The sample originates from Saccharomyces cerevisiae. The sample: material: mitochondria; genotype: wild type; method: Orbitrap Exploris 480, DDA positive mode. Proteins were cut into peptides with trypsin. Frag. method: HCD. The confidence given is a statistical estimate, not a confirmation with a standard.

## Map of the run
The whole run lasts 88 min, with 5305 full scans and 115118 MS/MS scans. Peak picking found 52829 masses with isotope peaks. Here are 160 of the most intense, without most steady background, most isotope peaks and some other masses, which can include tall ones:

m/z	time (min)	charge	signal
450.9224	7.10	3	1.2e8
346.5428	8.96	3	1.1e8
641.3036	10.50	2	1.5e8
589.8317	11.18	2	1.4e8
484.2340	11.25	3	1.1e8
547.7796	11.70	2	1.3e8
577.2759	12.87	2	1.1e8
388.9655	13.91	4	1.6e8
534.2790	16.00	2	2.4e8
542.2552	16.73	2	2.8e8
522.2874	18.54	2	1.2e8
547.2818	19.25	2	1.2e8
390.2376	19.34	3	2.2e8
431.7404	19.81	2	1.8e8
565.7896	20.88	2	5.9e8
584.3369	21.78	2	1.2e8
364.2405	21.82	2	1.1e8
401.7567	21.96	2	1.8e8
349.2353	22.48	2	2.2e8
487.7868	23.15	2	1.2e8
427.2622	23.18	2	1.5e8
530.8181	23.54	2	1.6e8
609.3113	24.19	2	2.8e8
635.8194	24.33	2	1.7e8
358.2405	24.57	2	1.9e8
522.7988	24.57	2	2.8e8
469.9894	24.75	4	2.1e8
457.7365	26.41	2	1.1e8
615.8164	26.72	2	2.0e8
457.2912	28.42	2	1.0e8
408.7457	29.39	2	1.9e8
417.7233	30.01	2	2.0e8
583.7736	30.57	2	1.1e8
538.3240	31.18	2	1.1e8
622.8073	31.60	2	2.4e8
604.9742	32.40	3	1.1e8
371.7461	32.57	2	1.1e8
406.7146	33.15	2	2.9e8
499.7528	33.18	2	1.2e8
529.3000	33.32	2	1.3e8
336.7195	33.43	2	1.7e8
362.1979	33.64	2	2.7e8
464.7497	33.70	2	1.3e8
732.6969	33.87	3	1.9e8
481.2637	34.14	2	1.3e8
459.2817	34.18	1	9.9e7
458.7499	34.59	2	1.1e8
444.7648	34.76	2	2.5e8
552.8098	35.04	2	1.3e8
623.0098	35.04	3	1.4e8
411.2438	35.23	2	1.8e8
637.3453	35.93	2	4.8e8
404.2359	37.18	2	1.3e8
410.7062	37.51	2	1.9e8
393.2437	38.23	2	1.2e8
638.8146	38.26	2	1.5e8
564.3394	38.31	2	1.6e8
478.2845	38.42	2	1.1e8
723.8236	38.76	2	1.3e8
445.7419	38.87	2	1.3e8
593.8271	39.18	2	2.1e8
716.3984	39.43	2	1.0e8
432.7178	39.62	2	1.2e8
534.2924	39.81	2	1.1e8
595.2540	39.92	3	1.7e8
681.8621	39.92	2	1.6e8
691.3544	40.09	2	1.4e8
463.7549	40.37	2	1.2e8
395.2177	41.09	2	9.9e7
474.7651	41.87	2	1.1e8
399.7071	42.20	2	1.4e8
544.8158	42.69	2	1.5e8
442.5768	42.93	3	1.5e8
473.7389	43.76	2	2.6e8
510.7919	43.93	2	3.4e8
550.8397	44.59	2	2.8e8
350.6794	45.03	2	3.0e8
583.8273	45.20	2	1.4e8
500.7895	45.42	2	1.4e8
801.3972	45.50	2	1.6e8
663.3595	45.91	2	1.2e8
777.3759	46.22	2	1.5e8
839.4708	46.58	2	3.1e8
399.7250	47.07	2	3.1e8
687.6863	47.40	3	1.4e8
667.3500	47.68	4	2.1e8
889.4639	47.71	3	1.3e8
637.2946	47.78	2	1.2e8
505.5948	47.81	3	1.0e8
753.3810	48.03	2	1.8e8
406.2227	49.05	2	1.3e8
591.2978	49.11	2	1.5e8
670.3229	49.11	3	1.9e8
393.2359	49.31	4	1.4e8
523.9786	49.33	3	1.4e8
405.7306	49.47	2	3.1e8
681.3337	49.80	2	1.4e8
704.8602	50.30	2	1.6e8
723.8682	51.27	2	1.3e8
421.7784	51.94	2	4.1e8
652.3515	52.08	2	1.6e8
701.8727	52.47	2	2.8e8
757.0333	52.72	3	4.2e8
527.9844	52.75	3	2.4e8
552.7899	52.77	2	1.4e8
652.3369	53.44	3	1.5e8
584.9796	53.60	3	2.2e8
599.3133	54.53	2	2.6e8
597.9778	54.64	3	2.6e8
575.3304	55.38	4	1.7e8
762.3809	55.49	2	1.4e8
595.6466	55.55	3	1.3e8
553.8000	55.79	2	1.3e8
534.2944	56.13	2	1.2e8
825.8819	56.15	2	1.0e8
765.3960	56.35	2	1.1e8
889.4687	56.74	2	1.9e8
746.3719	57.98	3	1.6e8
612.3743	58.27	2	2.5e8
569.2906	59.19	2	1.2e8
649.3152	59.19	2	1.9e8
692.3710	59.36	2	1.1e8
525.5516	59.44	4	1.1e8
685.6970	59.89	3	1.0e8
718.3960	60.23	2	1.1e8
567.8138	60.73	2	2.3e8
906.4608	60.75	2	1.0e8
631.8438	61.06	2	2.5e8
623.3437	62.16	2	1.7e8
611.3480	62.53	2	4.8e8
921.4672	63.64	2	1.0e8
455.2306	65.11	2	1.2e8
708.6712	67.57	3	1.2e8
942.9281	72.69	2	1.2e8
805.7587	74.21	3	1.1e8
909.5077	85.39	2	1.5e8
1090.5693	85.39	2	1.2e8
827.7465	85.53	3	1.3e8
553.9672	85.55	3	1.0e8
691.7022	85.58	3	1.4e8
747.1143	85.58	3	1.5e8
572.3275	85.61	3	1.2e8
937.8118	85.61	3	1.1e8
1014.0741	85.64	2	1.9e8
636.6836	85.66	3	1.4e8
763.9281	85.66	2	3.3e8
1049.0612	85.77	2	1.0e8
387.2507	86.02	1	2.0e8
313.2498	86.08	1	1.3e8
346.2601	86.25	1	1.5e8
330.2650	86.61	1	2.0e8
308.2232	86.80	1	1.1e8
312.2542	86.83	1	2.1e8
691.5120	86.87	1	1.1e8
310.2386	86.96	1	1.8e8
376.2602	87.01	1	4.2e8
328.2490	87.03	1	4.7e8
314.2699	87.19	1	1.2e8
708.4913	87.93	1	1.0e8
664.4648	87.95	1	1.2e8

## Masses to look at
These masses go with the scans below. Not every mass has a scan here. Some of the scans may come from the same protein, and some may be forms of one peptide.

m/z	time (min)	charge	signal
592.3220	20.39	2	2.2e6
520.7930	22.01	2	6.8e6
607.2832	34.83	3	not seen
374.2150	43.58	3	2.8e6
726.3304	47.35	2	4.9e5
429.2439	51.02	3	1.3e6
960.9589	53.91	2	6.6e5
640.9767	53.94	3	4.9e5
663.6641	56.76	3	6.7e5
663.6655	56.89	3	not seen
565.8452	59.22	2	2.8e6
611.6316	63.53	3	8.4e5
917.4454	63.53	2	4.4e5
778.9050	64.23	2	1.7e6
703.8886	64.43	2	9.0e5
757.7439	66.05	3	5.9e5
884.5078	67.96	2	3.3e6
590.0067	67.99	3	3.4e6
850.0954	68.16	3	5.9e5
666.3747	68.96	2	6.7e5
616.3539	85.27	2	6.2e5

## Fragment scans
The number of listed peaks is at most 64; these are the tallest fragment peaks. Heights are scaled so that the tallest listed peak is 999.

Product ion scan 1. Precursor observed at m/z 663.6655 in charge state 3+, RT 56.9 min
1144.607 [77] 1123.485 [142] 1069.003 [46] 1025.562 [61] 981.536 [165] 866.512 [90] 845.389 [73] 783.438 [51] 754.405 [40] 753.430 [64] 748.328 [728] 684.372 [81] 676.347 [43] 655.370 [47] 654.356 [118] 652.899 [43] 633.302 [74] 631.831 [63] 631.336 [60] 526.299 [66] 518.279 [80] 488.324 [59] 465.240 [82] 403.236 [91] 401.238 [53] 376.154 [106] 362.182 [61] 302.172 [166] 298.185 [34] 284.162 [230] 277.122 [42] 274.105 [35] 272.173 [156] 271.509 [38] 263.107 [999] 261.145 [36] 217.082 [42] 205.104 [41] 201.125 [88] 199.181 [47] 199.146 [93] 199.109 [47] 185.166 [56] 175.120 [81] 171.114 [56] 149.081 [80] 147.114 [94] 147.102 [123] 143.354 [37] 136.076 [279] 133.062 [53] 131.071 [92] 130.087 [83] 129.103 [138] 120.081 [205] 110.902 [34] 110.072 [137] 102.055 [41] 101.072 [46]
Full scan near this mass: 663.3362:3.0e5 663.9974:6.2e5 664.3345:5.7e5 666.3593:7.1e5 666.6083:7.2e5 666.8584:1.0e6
Putative peptide: RFVDDDPYDLVQHLEK
How sure: 99%
Source protein: Genetic interactor of prohibitins 3, mitochondrial (GEP3, Q08622)
Assigned peaks: y1 147.114, y4 526.299, y5 654.356, y6 753.430, y7 866.512, y8 981.536, y9 1144.607, b4 518.279, b5 633.302, b6 748.328, b7 845.389, b9 1123.485, y1-H2O 129.103, y1-NH3 130.087, internal DPY 376.154, imm. Q 101.072, imm. E 102.055, imm. H 110.072, imm. F 120.081, imm. Y 136.076

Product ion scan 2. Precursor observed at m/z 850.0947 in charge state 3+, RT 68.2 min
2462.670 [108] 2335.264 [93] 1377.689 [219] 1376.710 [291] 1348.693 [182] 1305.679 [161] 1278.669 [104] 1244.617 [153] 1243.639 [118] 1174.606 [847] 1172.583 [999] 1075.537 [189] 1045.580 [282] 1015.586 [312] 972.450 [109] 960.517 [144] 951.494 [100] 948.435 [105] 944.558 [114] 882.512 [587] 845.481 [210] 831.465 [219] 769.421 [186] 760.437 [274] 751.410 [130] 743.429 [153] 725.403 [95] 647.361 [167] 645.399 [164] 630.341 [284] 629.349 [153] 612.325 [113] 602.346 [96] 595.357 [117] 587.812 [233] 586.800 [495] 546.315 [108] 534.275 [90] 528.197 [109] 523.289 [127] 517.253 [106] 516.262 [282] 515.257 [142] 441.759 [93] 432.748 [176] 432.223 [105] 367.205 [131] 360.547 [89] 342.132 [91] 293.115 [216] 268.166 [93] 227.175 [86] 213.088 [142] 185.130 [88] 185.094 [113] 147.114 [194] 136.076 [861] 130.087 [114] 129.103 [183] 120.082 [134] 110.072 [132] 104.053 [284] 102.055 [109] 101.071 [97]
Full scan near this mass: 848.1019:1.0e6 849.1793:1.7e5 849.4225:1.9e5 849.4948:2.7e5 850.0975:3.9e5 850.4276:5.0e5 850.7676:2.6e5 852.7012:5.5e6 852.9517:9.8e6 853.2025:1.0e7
Putative peptide: DRPIISSLYEMAPDEADTLNAVK
How sure: 99%
Source protein: Genetic interactor of prohibitins 3, mitochondrial (GEP3, Q08622)
Assigned peaks: y1 147.114, y6 645.399, y7 760.437, y8 831.465, y9 960.517, y10 1075.537, y11 1172.583, y11(2+) 586.800, y12 1243.639, b5 595.357, b7 769.421, b8 882.512, b8(2+) 441.759, b9 1045.580, b9(2+) 523.289, b10 1174.606, b10(2+) 587.812, b11 1305.679, b12 1376.710, y1-H2O 129.103, y1-NH3 130.087, b7-H2O 751.410, b8-H2O(2+) 432.748, internal PD-CO 185.094, internal PD 213.088, internal YE 293.115, internal PDE 342.132, internal PDEAD 528.197, imm. E 102.055, imm. M 104.053, imm. Y 136.076

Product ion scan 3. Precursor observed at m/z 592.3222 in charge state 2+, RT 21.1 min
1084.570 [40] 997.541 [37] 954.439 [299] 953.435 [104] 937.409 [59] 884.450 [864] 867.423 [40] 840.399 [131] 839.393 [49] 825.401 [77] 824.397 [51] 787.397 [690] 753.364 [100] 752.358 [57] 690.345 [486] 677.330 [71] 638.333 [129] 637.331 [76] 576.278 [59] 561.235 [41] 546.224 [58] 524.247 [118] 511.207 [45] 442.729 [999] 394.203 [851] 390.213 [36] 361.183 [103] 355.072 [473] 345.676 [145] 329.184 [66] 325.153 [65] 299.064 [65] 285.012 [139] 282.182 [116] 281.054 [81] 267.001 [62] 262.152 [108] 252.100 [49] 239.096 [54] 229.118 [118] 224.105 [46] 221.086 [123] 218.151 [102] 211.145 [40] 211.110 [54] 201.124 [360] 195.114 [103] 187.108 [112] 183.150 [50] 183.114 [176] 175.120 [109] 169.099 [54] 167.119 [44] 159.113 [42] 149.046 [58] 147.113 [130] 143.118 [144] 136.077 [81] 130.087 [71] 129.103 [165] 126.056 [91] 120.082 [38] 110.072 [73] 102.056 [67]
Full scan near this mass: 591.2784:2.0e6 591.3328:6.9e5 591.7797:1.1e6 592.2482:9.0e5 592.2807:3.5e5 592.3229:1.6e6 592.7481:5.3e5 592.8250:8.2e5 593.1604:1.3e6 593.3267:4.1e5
Putative peptide: VSLPPPTTESR
How sure: 99%
Source protein: Ribosome-recycling factor, mitochondrial (RRF1, P38771)
Assigned peaks: y1 175.120, y2 262.152, y6 690.345, y6(2+) 345.676, y7 787.397, y7(2+) 394.203, y8 884.450, y8(2+) 442.729, y9 997.541, y10 1084.570, b2 187.108, y8-NH3 867.423, b2-H2O 169.099, b3-H2O 282.182, a2 159.113, internal PP-CO 167.119, internal SL-H2O 183.114, internal LP-CO 183.150, internal PP 195.114, internal SL 201.124, internal LP 211.145, imm. E 102.056

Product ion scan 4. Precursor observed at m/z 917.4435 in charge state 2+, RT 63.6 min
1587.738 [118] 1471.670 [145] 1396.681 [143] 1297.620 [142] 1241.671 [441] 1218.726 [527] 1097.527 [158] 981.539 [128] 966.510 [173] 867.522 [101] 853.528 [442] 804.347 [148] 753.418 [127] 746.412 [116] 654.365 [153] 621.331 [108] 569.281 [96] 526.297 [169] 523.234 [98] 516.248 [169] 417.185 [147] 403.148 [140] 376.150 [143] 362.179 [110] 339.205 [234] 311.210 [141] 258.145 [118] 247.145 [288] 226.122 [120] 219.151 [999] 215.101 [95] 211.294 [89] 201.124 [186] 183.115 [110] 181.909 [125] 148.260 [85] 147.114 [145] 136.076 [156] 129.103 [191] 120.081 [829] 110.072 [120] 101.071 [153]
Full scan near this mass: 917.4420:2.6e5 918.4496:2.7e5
Putative peptide: FVDDDPYDLVQHLEK as its M+1 isotope
How sure: 99%
Source protein: Genetic interactor of prohibitins 3, mitochondrial (GEP3, Q08622)
Assigned peaks: y1 147.114, y4 526.297, y5 654.365, y6 753.418, y8 981.539, y10 1241.671, y10(2+) 621.331, b2 247.145, y1-H2O 129.103, y2-H2O 258.145, a2 219.151, internal DPY 376.150, imm. Q 101.071, imm. H 110.072, imm. F 120.081, imm. Y 136.076

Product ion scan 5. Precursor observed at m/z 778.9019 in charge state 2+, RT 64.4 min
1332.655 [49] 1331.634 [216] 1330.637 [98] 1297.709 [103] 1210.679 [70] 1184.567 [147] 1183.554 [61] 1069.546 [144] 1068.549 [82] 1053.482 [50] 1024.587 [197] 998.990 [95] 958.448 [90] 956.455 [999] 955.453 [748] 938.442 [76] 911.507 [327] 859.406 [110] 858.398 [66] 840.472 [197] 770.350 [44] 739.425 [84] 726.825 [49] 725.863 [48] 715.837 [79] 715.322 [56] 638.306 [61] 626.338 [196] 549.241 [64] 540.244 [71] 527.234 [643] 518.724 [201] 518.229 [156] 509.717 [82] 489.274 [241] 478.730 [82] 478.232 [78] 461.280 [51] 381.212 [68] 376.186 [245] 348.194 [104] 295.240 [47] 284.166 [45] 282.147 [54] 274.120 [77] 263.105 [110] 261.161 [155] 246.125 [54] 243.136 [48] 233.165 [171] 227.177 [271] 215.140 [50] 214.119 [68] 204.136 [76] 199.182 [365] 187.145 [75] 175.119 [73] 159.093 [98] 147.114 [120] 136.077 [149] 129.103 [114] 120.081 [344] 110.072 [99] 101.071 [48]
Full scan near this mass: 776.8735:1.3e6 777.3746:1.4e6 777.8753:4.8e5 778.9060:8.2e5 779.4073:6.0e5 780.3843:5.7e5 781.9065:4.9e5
Putative peptide: ILFDLPGYSTSTSR
How sure: 99%
Source protein: Genetic interactor of prohibitins 3, mitochondrial (GEP3, Q08622)
Assigned peaks: y1 175.119, y6 638.306, y8 858.398, y9 955.453, y9(2+) 478.232, y10 1068.549, y11 1183.554, y12 1330.637, b2 227.177, b4 489.274, a2 199.182, a4 461.280, internal LFD 376.186, imm. F 120.081, imm. Y 136.077, y9(2+) 13C 478.730

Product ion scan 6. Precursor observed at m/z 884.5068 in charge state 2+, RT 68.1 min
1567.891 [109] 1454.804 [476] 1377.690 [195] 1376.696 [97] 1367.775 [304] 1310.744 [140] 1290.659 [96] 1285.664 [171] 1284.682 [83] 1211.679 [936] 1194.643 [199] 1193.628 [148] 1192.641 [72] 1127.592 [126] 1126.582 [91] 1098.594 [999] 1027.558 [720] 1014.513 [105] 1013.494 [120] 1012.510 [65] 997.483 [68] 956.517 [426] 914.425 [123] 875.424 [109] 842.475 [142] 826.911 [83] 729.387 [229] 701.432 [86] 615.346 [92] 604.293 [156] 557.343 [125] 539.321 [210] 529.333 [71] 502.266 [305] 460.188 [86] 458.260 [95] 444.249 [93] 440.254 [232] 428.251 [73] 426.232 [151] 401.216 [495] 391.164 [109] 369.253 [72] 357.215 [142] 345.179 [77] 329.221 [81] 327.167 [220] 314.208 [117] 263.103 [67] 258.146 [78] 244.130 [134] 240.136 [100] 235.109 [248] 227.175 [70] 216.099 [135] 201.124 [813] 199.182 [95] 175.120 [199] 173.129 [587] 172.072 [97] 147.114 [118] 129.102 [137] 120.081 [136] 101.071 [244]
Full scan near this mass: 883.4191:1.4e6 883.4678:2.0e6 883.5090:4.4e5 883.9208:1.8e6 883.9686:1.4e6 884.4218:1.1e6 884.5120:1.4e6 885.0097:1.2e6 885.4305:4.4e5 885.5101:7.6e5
Putative peptide: TVISGVLAANLNLTPER
How sure: 99%
Source protein: Ribosome-recycling factor, mitochondrial (RRF1, P38771)
Assigned peaks: y1 175.120, y3 401.216, y4 502.266, y5 615.346, y6 729.387, y7 842.475, y8 956.517, y9 1027.558, y10 1098.594, y11 1211.679, y12 1310.744, y14 1454.804, y15 1567.891, b2 201.124, b3 314.208, b5 458.260, y11-NH3 1194.643, b5-H2O 440.254, b6-H2O 539.321, a2 173.129, internal ISG-H2O 240.136, internal SGV 244.130, internal ISG 258.146, internal VISG 357.215

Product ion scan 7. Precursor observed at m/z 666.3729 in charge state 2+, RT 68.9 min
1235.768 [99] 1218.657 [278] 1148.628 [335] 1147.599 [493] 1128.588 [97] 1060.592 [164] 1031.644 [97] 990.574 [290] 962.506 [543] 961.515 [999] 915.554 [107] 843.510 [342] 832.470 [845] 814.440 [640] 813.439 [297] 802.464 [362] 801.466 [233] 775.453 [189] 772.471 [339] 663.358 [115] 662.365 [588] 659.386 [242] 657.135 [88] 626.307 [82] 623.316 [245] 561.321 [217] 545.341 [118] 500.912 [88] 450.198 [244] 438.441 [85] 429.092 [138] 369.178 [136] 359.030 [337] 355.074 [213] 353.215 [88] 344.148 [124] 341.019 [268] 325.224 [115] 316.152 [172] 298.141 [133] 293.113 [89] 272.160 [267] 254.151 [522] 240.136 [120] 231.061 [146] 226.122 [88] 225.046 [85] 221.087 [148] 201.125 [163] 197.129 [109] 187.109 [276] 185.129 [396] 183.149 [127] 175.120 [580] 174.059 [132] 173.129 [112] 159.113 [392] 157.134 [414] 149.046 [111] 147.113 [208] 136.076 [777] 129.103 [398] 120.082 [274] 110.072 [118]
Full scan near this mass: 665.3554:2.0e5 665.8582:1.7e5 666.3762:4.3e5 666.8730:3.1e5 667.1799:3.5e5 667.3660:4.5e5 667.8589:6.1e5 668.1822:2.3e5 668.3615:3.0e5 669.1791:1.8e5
Putative peptide: IASVEGITSLWR
How sure: 99%
Source protein: Mitochondrial carrier protein MTM1 (MTM1, P53320)
Assigned peaks: y1 175.120, y4 561.321, y5 662.365, y6 775.453, y7 832.470, y8 961.515, y9 1060.592, y10 1147.599, y11 1218.657, b2 185.129, b3 272.160, b3-H2O 254.151, b4-H2O 353.215, a2 157.134, internal SVE-H2O 298.141, internal SVE 316.152

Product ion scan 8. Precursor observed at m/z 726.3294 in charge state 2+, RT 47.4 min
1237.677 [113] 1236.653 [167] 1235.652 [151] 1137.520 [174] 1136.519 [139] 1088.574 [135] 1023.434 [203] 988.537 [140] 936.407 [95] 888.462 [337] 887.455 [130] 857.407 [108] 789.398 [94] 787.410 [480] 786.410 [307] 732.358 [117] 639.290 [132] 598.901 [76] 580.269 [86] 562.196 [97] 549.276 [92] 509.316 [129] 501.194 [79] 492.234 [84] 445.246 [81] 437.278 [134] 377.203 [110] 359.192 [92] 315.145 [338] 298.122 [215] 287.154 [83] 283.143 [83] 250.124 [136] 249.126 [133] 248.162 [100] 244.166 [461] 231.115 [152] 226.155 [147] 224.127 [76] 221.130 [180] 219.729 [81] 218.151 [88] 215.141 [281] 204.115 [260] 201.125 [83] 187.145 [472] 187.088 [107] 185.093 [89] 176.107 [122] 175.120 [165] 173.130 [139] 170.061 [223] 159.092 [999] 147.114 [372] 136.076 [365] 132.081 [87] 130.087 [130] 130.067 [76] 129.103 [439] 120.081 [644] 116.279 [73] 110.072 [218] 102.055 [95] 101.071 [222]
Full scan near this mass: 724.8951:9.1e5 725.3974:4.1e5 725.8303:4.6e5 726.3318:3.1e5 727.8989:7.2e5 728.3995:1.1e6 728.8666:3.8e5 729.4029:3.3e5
Putative peptide: WQISMMNNSDPK as its M+1 isotope
How sure: 99%
Source protein: Mitochondrial carrier protein MTM1 (MTM1, P53320)
Assigned peaks: y1 147.114, y2 244.166, y3 359.192, y8 936.407, y9 1023.434, y10 1136.519, b2 315.145, y1-H2O 129.103, y1-NH3 130.087, y2-H2O 226.155, b2-NH3 298.122, a2 287.154, imm. Q 101.071, imm. W 159.092, y10 13C 1137.520

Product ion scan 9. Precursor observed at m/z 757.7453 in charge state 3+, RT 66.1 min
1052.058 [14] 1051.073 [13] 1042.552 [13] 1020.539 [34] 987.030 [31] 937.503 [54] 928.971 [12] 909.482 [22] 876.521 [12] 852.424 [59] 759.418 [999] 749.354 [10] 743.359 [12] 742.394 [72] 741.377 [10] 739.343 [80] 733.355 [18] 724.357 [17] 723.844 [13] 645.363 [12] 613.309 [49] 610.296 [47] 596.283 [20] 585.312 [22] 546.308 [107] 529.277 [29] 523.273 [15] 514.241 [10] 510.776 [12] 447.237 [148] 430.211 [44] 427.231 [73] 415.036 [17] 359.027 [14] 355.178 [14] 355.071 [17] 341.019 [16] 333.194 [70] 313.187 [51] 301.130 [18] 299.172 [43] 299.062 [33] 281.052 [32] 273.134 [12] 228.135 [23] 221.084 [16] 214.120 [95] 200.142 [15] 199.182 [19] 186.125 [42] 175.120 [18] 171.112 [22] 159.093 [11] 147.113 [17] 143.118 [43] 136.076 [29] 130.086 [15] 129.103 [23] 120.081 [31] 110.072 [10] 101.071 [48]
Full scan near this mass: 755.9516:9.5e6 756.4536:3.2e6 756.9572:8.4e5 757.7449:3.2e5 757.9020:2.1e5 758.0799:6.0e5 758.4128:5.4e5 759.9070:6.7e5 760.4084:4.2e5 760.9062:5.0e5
Putative peptide: GIQVGIREPLENLIESGYQR
How sure: 90%
Source protein: Genetic interactor of prohibitins 3, mitochondrial (GEP3, Q08622)
Assigned peaks: y1 175.120, y4 523.273, y5 610.296, y6 739.343, y7 852.424, y16(2+) 937.503, y17(2+) 987.030, y18(2+) 1051.073, b2 171.112, b3 299.172, y10-NH3(2+) 596.283, y16-NH3(2+) 928.971, y18-NH3(2+) 1042.552, a2 143.118, imm. Q 101.071, imm. Y 136.076

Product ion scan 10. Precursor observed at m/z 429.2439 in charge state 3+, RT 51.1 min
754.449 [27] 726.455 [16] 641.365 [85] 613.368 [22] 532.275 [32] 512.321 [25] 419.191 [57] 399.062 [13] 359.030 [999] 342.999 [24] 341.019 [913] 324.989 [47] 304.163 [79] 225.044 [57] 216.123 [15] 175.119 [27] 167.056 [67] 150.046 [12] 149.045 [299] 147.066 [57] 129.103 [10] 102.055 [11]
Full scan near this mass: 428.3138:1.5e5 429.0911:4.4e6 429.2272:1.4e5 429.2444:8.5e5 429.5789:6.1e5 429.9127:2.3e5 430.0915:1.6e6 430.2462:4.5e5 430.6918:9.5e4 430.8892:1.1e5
Putative peptide: LRLEELIDER
How sure: 90%
Source protein: Genetic interactor of prohibitins 3, mitochondrial (GEP3, Q08622)
Assigned peaks: y1 175.119, y2 304.163, y3 419.191, y4 532.275, b4 512.321, b5 641.365, b6 754.449, a5 613.368, a6 726.455, imm. E 102.055

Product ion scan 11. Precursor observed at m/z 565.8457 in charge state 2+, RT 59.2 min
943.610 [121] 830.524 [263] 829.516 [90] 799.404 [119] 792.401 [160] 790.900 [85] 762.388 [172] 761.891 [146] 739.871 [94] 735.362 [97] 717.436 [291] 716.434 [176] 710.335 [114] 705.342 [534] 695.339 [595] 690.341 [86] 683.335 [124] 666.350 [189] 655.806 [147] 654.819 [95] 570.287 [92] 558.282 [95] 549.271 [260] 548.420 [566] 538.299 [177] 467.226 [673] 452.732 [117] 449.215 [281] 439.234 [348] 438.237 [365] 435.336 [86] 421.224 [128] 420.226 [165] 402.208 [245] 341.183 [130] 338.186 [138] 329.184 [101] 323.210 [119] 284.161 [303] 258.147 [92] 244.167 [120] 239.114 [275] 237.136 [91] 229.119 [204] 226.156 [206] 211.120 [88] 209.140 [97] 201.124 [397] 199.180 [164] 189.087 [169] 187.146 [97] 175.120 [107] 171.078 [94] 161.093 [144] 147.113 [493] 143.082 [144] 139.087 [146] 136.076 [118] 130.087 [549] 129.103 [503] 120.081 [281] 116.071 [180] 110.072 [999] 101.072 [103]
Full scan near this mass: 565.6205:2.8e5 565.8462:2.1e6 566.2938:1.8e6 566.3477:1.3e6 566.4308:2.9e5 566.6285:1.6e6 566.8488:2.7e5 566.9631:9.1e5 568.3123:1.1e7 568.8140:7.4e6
Putative peptide: STLINTLLQK
How sure: 90%
Source protein: Genetic interactor of prohibitins 3, mitochondrial (GEP3, Q08622)
Assigned peaks: y1 147.113, y6 716.434, y7 829.516, b2 189.087, y1-H2O 129.103, y1-NH3 130.087, y2-NH3 258.147, b2-H2O 171.078, b3-H2O 284.161, a2 161.093, imm. Q 101.072

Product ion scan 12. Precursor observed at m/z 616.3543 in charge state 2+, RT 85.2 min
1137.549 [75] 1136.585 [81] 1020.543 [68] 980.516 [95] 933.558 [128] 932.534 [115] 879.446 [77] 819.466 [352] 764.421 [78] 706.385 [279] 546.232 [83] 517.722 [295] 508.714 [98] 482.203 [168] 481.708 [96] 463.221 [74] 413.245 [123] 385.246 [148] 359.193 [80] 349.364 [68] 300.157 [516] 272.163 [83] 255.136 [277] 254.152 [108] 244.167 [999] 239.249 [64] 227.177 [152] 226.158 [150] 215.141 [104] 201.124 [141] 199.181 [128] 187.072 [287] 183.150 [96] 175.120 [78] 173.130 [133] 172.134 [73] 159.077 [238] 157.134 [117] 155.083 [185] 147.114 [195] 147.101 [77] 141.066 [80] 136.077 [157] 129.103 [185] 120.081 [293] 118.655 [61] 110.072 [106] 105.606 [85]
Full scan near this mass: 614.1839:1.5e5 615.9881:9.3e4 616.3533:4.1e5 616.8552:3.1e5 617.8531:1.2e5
Putative peptide: N(deam)ALLITVFDPK
How sure: 98%
Source protein: Ribosome-recycling factor, mitochondrial (RRF1, P38771)
Assigned peaks: y1 147.114, y2 244.167, y3 359.193, y6 706.385, y7 819.466, b2 187.072, b3 300.157, b4 413.245, y1-H2O 129.103, y2-H2O 226.158, a2 159.077, a3 272.163, a4 385.246, internal TV-CO 173.130, internal LL-CO 199.181, internal TV 201.124, internal IT 215.141, internal LL 227.177, internal TVFD 463.221, imm. F 120.081

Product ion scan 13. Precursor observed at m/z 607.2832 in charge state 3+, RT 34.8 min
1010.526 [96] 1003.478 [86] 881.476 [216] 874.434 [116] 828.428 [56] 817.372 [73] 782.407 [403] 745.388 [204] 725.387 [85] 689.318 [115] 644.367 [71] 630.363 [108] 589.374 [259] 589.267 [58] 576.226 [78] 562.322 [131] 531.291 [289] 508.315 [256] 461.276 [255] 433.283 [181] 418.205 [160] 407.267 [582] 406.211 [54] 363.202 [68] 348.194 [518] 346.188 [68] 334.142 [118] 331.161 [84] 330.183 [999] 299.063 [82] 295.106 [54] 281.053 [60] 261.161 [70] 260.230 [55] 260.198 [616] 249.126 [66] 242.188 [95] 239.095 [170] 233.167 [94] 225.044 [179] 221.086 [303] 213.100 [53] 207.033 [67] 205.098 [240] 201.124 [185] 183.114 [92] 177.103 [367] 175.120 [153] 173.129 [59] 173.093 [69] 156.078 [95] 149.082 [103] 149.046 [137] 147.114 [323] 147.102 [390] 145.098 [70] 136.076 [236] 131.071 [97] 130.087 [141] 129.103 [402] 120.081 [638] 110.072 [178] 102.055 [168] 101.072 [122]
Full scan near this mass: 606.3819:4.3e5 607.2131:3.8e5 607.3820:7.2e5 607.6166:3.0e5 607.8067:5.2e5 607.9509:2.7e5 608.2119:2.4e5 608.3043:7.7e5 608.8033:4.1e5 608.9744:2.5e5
Putative peptide: YSHMGIQEEDVLNER
How sure: 90%
Source protein: Phosphatidate phosphatase APP1 (APP1, P53933)
Assigned peaks: y1 175.120, y3 418.205, y4 531.291, y5 630.363, y6 745.388, y7 874.434, y8 1003.478, b5 576.226, b6 689.318, b7 817.372, imm. Q 101.072, imm. E 102.055, imm. H 110.072, imm. Y 136.076
Probably mixed in: GFEVGYTASGVK/2 at m/z 607.81, with y1 147.114, b2 205.098, b3 334.142, y5 461.276, y6 562.322, y7 725.387, y8 782.407, y9 881.476, y10 1010.526

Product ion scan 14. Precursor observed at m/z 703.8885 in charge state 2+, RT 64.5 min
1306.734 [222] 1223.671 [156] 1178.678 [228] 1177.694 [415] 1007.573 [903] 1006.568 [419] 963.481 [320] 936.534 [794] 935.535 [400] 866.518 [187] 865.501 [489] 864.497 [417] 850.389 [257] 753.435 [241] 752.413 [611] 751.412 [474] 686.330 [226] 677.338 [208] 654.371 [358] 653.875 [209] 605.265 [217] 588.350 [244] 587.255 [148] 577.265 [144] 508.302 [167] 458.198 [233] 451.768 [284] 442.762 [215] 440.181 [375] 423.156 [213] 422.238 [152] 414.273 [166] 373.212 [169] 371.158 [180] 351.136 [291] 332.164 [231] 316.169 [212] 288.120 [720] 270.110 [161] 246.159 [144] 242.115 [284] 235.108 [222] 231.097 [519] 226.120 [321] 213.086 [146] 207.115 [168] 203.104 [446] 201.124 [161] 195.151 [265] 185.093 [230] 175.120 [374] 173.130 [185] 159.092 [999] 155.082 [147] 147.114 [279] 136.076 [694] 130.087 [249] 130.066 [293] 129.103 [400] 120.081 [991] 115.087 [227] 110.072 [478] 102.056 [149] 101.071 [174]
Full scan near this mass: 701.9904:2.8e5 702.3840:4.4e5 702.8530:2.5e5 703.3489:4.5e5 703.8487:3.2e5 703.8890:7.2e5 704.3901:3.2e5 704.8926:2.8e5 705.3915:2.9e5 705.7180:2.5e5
Putative peptide: TEGLAALYTGLAAR
How sure: 99%
Source protein: Mitochondrial carrier protein MTM1 (MTM1, P53320)
Assigned peaks: y1 175.120, y2 246.159, y6 588.350, y7 751.412, y8 864.497, y9 935.535, y10 1006.568, b2 231.097, b3 288.120, b2-H2O 213.086, b3-H2O 270.110, a2 203.104, imm. E 102.056, imm. Y 136.076

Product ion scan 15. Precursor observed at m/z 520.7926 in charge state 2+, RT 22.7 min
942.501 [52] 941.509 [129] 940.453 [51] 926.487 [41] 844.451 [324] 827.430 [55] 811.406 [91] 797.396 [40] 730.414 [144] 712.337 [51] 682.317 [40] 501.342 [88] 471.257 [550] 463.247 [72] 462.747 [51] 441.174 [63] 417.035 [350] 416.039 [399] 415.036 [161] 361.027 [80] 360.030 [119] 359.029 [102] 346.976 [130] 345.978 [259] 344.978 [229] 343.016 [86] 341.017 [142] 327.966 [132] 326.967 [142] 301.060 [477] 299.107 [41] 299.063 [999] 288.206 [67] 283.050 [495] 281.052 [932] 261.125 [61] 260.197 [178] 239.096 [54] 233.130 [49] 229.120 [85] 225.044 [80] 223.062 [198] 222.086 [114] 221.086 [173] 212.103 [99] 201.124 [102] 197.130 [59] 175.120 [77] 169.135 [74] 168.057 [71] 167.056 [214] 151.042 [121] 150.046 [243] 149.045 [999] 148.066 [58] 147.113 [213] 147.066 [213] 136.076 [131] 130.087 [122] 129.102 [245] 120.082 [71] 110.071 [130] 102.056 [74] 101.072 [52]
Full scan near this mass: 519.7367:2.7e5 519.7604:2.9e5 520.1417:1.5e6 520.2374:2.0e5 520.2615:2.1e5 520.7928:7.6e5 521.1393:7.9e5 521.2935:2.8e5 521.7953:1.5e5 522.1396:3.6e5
Putative peptide: VPNNDLQLK
How sure: 99%
Source protein: Ribosome-recycling factor, mitochondrial (RRF1, P38771)
Assigned peaks: y1 147.113, y2 260.197, y4 501.342, y6 730.414, y7 844.451, y8 941.509, y8(2+) 471.257, b2 197.130, y1-H2O 129.102, y1-NH3 130.087, y7-NH3 827.430, y8-NH3(2+) 462.747, a2 169.135, imm. Q 101.072

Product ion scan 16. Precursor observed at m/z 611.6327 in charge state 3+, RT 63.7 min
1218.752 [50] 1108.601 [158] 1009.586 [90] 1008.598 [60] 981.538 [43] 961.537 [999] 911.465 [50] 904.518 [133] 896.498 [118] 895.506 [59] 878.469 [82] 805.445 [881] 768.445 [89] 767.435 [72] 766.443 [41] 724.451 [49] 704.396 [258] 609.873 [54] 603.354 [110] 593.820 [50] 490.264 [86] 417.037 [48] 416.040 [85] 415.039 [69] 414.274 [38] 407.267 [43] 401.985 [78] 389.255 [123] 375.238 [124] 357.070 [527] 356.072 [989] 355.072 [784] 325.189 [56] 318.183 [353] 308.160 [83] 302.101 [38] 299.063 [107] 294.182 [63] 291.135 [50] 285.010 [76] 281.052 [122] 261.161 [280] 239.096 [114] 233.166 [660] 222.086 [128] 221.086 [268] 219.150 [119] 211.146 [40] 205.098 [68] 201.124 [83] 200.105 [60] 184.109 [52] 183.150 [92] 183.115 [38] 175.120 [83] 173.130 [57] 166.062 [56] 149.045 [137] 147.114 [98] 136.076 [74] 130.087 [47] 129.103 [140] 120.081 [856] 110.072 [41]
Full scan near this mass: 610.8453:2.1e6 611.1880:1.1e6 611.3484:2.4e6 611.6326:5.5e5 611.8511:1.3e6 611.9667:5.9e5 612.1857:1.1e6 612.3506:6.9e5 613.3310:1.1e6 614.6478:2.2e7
Putative peptide: FVDDDPYDLVQHLEK
How sure: 60%
Also possible: something else, probability 40%
Source protein: Genetic interactor of prohibitins 3, mitochondrial (GEP3, Q08622), if the peptide is right
Assigned peaks: y1 147.114, y8 981.538, y1-H2O 129.103, y1-NH3 130.087, a2 219.150, imm. H 110.072, imm. F 120.081, imm. Y 136.076
Probably mixed in: LFGVTTLDSIR/2 at m/z 611.35, with y1 175.120, b2 261.161, b3 318.183, y3 375.238, y4 490.264, y6 704.396, y7 805.445, y9 961.537, y10 1108.601

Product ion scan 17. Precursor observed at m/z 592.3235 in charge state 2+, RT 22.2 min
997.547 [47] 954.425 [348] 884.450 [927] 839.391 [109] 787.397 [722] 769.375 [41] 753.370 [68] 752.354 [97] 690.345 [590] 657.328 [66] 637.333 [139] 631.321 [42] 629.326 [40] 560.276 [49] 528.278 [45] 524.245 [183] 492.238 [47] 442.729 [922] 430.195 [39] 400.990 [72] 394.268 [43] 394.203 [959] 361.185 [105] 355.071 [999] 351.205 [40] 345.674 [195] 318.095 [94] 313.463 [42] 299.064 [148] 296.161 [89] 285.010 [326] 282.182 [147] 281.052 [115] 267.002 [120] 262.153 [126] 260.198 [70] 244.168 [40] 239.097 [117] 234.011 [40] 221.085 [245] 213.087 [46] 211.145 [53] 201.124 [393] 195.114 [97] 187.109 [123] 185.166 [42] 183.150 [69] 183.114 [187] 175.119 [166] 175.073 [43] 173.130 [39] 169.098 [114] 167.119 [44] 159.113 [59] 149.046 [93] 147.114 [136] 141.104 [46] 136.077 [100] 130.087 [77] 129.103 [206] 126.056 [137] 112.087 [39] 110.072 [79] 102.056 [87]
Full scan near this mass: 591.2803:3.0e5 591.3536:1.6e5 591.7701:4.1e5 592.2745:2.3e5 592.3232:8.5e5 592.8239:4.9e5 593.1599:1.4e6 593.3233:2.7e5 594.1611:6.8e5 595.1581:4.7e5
The same precursor as scan 3. Shared peaks include that scan's y2, y6, y6(2+), y7, y7(2+), y8, y8(2+) and y9.
Putative peptide: VSLPPPTTESR
How sure: 99%
Source protein: Ribosome-recycling factor, mitochondrial (RRF1, P38771)
Assigned peaks: y1 175.119, y2 262.153, y4 492.238, y6 690.345, y6(2+) 345.674, y7 787.397, y7(2+) 394.203, y8 884.450, y8(2+) 442.729, y9 997.547, b2 187.109, y7-H2O 769.375, b2-H2O 169.098, b3-H2O 282.182, a2 159.113, internal PP-CO 167.119, internal SL-CO 173.130, internal SL-H2O 183.114, internal LP-CO 183.150, internal PP 195.114, internal SL 201.124, internal LP 211.145, internal PPT 296.161, imm. E 102.056, imm. R-NH3 112.087

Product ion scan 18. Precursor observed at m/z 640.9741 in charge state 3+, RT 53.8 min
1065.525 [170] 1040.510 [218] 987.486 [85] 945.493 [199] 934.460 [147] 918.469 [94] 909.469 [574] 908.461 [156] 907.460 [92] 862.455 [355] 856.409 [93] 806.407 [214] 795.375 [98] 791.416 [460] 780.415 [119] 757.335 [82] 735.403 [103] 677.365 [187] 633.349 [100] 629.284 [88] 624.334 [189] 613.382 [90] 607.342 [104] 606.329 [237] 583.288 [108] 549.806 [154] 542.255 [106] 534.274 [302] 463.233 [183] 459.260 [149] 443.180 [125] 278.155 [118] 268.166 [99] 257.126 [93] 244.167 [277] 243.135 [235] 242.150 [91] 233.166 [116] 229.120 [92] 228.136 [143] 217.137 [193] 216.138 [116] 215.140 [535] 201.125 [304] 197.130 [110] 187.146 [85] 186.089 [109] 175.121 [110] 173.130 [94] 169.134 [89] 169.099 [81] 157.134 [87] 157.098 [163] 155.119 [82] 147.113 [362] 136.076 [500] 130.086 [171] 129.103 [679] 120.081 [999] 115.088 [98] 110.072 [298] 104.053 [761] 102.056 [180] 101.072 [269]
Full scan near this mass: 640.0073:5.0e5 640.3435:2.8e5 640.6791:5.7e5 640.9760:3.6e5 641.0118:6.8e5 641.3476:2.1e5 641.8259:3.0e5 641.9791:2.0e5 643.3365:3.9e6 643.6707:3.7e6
Putative peptide: INSPSEEVMQEAFTNPK
How sure: 99%
Source protein: Genetic interactor of prohibitins 3, mitochondrial (GEP3, Q08622)
Assigned peaks: y1 147.113, y2 244.167, y4 459.260, y5 606.329, y6 677.365, y7 806.407, y8 934.460, y9 1065.525, b2 228.136, b7 757.335, b8 856.409, y1-H2O 129.103, y1-NH3 130.086, y14-NH3(2+) 795.375, internal PSEE 443.180, imm. Q 101.072, imm. E 102.056, imm. M 104.053, imm. F 120.081

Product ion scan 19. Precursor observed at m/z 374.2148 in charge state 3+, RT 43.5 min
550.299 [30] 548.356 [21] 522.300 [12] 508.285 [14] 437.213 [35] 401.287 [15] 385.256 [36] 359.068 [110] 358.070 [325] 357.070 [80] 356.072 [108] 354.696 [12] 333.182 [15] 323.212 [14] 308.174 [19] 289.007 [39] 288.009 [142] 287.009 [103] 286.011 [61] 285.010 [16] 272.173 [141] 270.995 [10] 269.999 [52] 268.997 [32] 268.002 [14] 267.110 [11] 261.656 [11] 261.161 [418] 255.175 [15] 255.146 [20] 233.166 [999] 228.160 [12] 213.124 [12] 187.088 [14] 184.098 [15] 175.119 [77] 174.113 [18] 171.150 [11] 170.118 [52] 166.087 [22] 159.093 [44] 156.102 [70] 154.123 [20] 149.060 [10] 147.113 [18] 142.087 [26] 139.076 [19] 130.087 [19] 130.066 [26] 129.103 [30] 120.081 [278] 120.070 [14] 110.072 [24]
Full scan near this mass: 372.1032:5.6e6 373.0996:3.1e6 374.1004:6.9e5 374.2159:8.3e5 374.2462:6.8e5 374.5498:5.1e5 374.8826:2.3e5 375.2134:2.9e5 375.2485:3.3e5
Putative peptide: GLHEIWIPR
How sure: 90%
Source protein: Genetic interactor of prohibitins 3, mitochondrial (GEP3, Q08622)
Assigned peaks: y1 175.119, y2 272.173, y3 385.256, b3 308.174, b4 437.213, b5 550.299, y2-NH3 255.146, imm. H 110.072, imm. W 159.093

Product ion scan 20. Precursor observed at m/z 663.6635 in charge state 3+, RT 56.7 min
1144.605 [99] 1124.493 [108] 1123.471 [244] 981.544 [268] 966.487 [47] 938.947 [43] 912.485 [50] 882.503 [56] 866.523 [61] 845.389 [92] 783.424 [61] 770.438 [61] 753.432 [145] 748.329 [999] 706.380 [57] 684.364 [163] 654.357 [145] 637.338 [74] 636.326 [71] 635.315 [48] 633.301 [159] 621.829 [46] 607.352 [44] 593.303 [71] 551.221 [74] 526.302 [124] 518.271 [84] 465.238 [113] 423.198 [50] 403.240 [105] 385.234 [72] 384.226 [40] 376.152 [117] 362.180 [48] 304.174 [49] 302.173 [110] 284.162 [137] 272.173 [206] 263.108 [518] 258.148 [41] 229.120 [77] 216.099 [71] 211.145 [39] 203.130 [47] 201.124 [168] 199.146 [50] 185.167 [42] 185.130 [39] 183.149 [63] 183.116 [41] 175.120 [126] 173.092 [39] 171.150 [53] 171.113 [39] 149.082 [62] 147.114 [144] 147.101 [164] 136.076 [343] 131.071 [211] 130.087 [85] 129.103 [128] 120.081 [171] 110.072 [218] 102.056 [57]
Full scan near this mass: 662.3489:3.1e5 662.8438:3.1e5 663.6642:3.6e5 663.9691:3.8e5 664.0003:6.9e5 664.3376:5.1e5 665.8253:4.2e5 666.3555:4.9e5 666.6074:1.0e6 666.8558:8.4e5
Same precursor as scan 1 and at about the same time. The peaks in common include scan 1's b9, y1, y4, y5, y6, y7, y8 and y9.
Putative peptide: RFVDDDPYDLVQHLEK
How sure: 99%
Source protein: Genetic interactor of prohibitins 3, mitochondrial (GEP3, Q08622)
Assigned peaks: y1 147.114, y4 526.302, y5 654.357, y6 753.432, y7 866.523, y8 981.544, y9 1144.605, b2 304.174, b3 403.240, b4 518.271, b5 633.301, b6 748.329, b7 845.389, b7(2+) 423.198, b9 1123.471, y1-H2O 129.103, y1-NH3 130.087, y2-H2O 258.148, y5-NH3 637.338, b3-H2O 385.234, internal DL-CO 201.124, internal DL 229.120, internal DPY 376.152, imm. E 102.056, imm. H 110.072, imm. F 120.081, imm. Y 136.076

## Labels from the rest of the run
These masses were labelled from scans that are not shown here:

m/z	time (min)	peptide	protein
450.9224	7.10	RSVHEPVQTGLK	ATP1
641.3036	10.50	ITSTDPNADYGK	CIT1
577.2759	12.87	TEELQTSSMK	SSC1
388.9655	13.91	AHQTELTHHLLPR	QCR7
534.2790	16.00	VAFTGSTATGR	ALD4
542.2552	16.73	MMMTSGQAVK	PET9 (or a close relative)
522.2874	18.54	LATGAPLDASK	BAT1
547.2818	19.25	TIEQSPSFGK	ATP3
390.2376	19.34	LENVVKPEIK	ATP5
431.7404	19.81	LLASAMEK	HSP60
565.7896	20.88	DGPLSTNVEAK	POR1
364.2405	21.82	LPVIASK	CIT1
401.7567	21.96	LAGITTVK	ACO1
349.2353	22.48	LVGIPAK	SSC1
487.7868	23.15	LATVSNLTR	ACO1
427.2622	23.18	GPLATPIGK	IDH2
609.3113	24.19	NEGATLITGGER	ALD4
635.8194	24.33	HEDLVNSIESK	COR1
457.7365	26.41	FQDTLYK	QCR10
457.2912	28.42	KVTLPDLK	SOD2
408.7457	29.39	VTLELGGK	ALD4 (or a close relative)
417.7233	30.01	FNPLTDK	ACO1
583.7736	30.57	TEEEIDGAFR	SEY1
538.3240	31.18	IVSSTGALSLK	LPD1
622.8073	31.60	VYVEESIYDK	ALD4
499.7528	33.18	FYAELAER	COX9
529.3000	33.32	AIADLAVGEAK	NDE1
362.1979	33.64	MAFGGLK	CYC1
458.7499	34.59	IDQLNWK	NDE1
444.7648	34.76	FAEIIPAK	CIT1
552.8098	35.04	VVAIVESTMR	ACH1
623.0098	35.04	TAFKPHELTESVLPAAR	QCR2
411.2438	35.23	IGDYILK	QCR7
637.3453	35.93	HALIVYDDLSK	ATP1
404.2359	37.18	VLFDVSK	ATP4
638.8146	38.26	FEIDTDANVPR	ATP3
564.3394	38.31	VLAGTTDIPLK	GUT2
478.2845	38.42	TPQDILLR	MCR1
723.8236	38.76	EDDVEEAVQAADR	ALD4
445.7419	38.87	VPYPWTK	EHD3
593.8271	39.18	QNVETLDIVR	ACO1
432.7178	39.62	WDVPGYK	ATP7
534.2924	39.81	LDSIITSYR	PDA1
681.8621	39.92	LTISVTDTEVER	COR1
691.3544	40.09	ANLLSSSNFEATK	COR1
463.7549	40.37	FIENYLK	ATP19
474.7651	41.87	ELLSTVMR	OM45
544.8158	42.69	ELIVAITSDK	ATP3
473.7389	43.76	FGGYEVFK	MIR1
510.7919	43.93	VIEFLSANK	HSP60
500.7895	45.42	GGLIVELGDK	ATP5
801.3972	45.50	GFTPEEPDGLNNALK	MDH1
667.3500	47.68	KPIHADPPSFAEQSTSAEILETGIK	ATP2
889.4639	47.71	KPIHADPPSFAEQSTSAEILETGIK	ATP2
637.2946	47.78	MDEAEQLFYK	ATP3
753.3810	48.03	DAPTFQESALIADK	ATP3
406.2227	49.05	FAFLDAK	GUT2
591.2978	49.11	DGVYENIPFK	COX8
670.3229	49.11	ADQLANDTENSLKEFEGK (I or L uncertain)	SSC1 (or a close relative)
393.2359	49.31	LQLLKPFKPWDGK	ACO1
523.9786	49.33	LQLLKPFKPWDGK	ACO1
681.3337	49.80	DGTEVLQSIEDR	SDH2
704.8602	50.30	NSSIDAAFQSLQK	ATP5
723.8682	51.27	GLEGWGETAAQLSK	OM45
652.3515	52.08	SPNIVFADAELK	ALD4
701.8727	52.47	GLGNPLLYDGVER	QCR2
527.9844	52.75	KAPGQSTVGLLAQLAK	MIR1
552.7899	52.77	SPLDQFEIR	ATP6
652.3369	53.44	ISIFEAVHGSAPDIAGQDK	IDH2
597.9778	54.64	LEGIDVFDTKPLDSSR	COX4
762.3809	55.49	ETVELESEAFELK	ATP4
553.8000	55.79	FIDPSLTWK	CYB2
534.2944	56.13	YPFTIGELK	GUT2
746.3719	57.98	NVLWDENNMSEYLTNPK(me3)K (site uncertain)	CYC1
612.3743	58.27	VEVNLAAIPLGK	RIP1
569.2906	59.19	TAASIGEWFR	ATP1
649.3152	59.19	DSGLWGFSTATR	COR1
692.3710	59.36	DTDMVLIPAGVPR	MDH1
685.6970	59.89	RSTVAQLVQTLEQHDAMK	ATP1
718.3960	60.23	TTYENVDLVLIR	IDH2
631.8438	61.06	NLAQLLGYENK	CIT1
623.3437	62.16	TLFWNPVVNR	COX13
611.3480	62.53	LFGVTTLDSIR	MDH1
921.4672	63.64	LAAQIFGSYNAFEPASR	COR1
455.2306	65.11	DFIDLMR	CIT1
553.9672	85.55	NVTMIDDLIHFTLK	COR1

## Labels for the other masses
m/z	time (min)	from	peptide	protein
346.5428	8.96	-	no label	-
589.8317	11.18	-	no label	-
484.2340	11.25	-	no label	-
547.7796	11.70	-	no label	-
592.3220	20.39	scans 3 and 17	VSLPPPTTESR	RRF1
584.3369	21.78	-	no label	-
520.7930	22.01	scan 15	VPNNDLQLK	RRF1
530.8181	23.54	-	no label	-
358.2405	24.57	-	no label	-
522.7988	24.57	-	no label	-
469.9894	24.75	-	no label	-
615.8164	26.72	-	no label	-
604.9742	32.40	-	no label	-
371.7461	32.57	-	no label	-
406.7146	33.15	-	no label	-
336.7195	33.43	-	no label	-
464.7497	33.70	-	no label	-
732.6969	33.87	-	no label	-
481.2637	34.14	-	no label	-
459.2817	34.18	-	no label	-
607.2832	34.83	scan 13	YSHMGIQEEDVLNER	APP1
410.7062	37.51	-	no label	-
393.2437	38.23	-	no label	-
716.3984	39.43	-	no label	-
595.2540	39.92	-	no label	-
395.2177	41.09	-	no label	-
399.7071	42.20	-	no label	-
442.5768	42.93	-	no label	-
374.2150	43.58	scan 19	GLHEIWIPR	GEP3
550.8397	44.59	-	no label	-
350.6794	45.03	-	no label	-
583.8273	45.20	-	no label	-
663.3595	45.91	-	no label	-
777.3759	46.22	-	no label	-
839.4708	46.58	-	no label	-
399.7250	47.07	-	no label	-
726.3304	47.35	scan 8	WQISMMNNSDPK as its M+1 isotope	MTM1
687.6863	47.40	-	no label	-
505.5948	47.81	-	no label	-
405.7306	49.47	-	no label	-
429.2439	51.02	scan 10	LRLEELIDER	GEP3
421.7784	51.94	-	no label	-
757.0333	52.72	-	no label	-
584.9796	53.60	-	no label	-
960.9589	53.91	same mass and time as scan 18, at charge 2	INSPSEEVMQEAFTNPK	GEP3
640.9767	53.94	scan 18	INSPSEEVMQEAFTNPK	GEP3
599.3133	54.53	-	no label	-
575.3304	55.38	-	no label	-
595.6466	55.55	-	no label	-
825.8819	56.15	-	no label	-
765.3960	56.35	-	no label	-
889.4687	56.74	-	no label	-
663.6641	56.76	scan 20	RFVDDDPYDLVQHLEK	GEP3
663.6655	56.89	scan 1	RFVDDDPYDLVQHLEK	GEP3
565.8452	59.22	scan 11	STLINTLLQK	GEP3
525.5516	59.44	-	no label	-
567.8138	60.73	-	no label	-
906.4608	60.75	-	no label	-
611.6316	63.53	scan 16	FVDDDPYDLVQHLEK (uncertain)	GEP3, if the peptide is right
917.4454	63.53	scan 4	FVDDDPYDLVQHLEK as its M+1 isotope	GEP3
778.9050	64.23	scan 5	ILFDLPGYSTSTSR	GEP3
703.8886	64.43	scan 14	TEGLAALYTGLAAR	MTM1
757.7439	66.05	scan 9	GIQVGIREPLENLIESGYQR	GEP3
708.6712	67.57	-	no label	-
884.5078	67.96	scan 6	TVISGVLAANLNLTPER	RRF1
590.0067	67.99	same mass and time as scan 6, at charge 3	TVISGVLAANLNLTPER	RRF1
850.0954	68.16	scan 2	DRPIISSLYEMAPDEADTLNAVK	GEP3
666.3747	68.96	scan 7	IASVEGITSLWR	MTM1
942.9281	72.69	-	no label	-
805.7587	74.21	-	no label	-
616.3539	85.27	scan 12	N(deam)ALLITVFDPK	RRF1
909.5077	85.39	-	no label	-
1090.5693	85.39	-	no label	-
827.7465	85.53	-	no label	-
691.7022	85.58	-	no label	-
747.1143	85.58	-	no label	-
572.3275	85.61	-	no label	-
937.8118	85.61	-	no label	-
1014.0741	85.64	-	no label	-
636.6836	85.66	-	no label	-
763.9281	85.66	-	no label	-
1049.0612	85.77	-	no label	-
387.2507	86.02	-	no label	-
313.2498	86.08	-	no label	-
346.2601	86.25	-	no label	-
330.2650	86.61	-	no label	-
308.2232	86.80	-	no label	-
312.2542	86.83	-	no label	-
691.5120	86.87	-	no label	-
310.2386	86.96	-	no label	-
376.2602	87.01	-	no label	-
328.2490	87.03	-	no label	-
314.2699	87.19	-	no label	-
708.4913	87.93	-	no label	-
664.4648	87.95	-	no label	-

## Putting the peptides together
- Scans 1, 2, 4, 5, 9, 10, 11, 18, 19 and 20: 9 peptides of Genetic interactor of prohibitins 3, mitochondrial (GEP3, Q08622). These scans cover residues 227-236, 250-266, 295-318, 452-480, 494-516 and 531-546 of its 556 residues. Scan 16 may belong here too.
- Scans 3, 6, 12, 15 and 17: 4 peptides of Ribosome-recycling factor, mitochondrial (RRF1, P38771). These scans cover residues 106-116 and 120-156 of its 230 residues.
- Scans 7, 8 and 14: 3 peptides of Mitochondrial carrier protein MTM1 (MTM1, P53320). These scans cover residues 112-123, 296-307 and 325-338 of its 366 residues.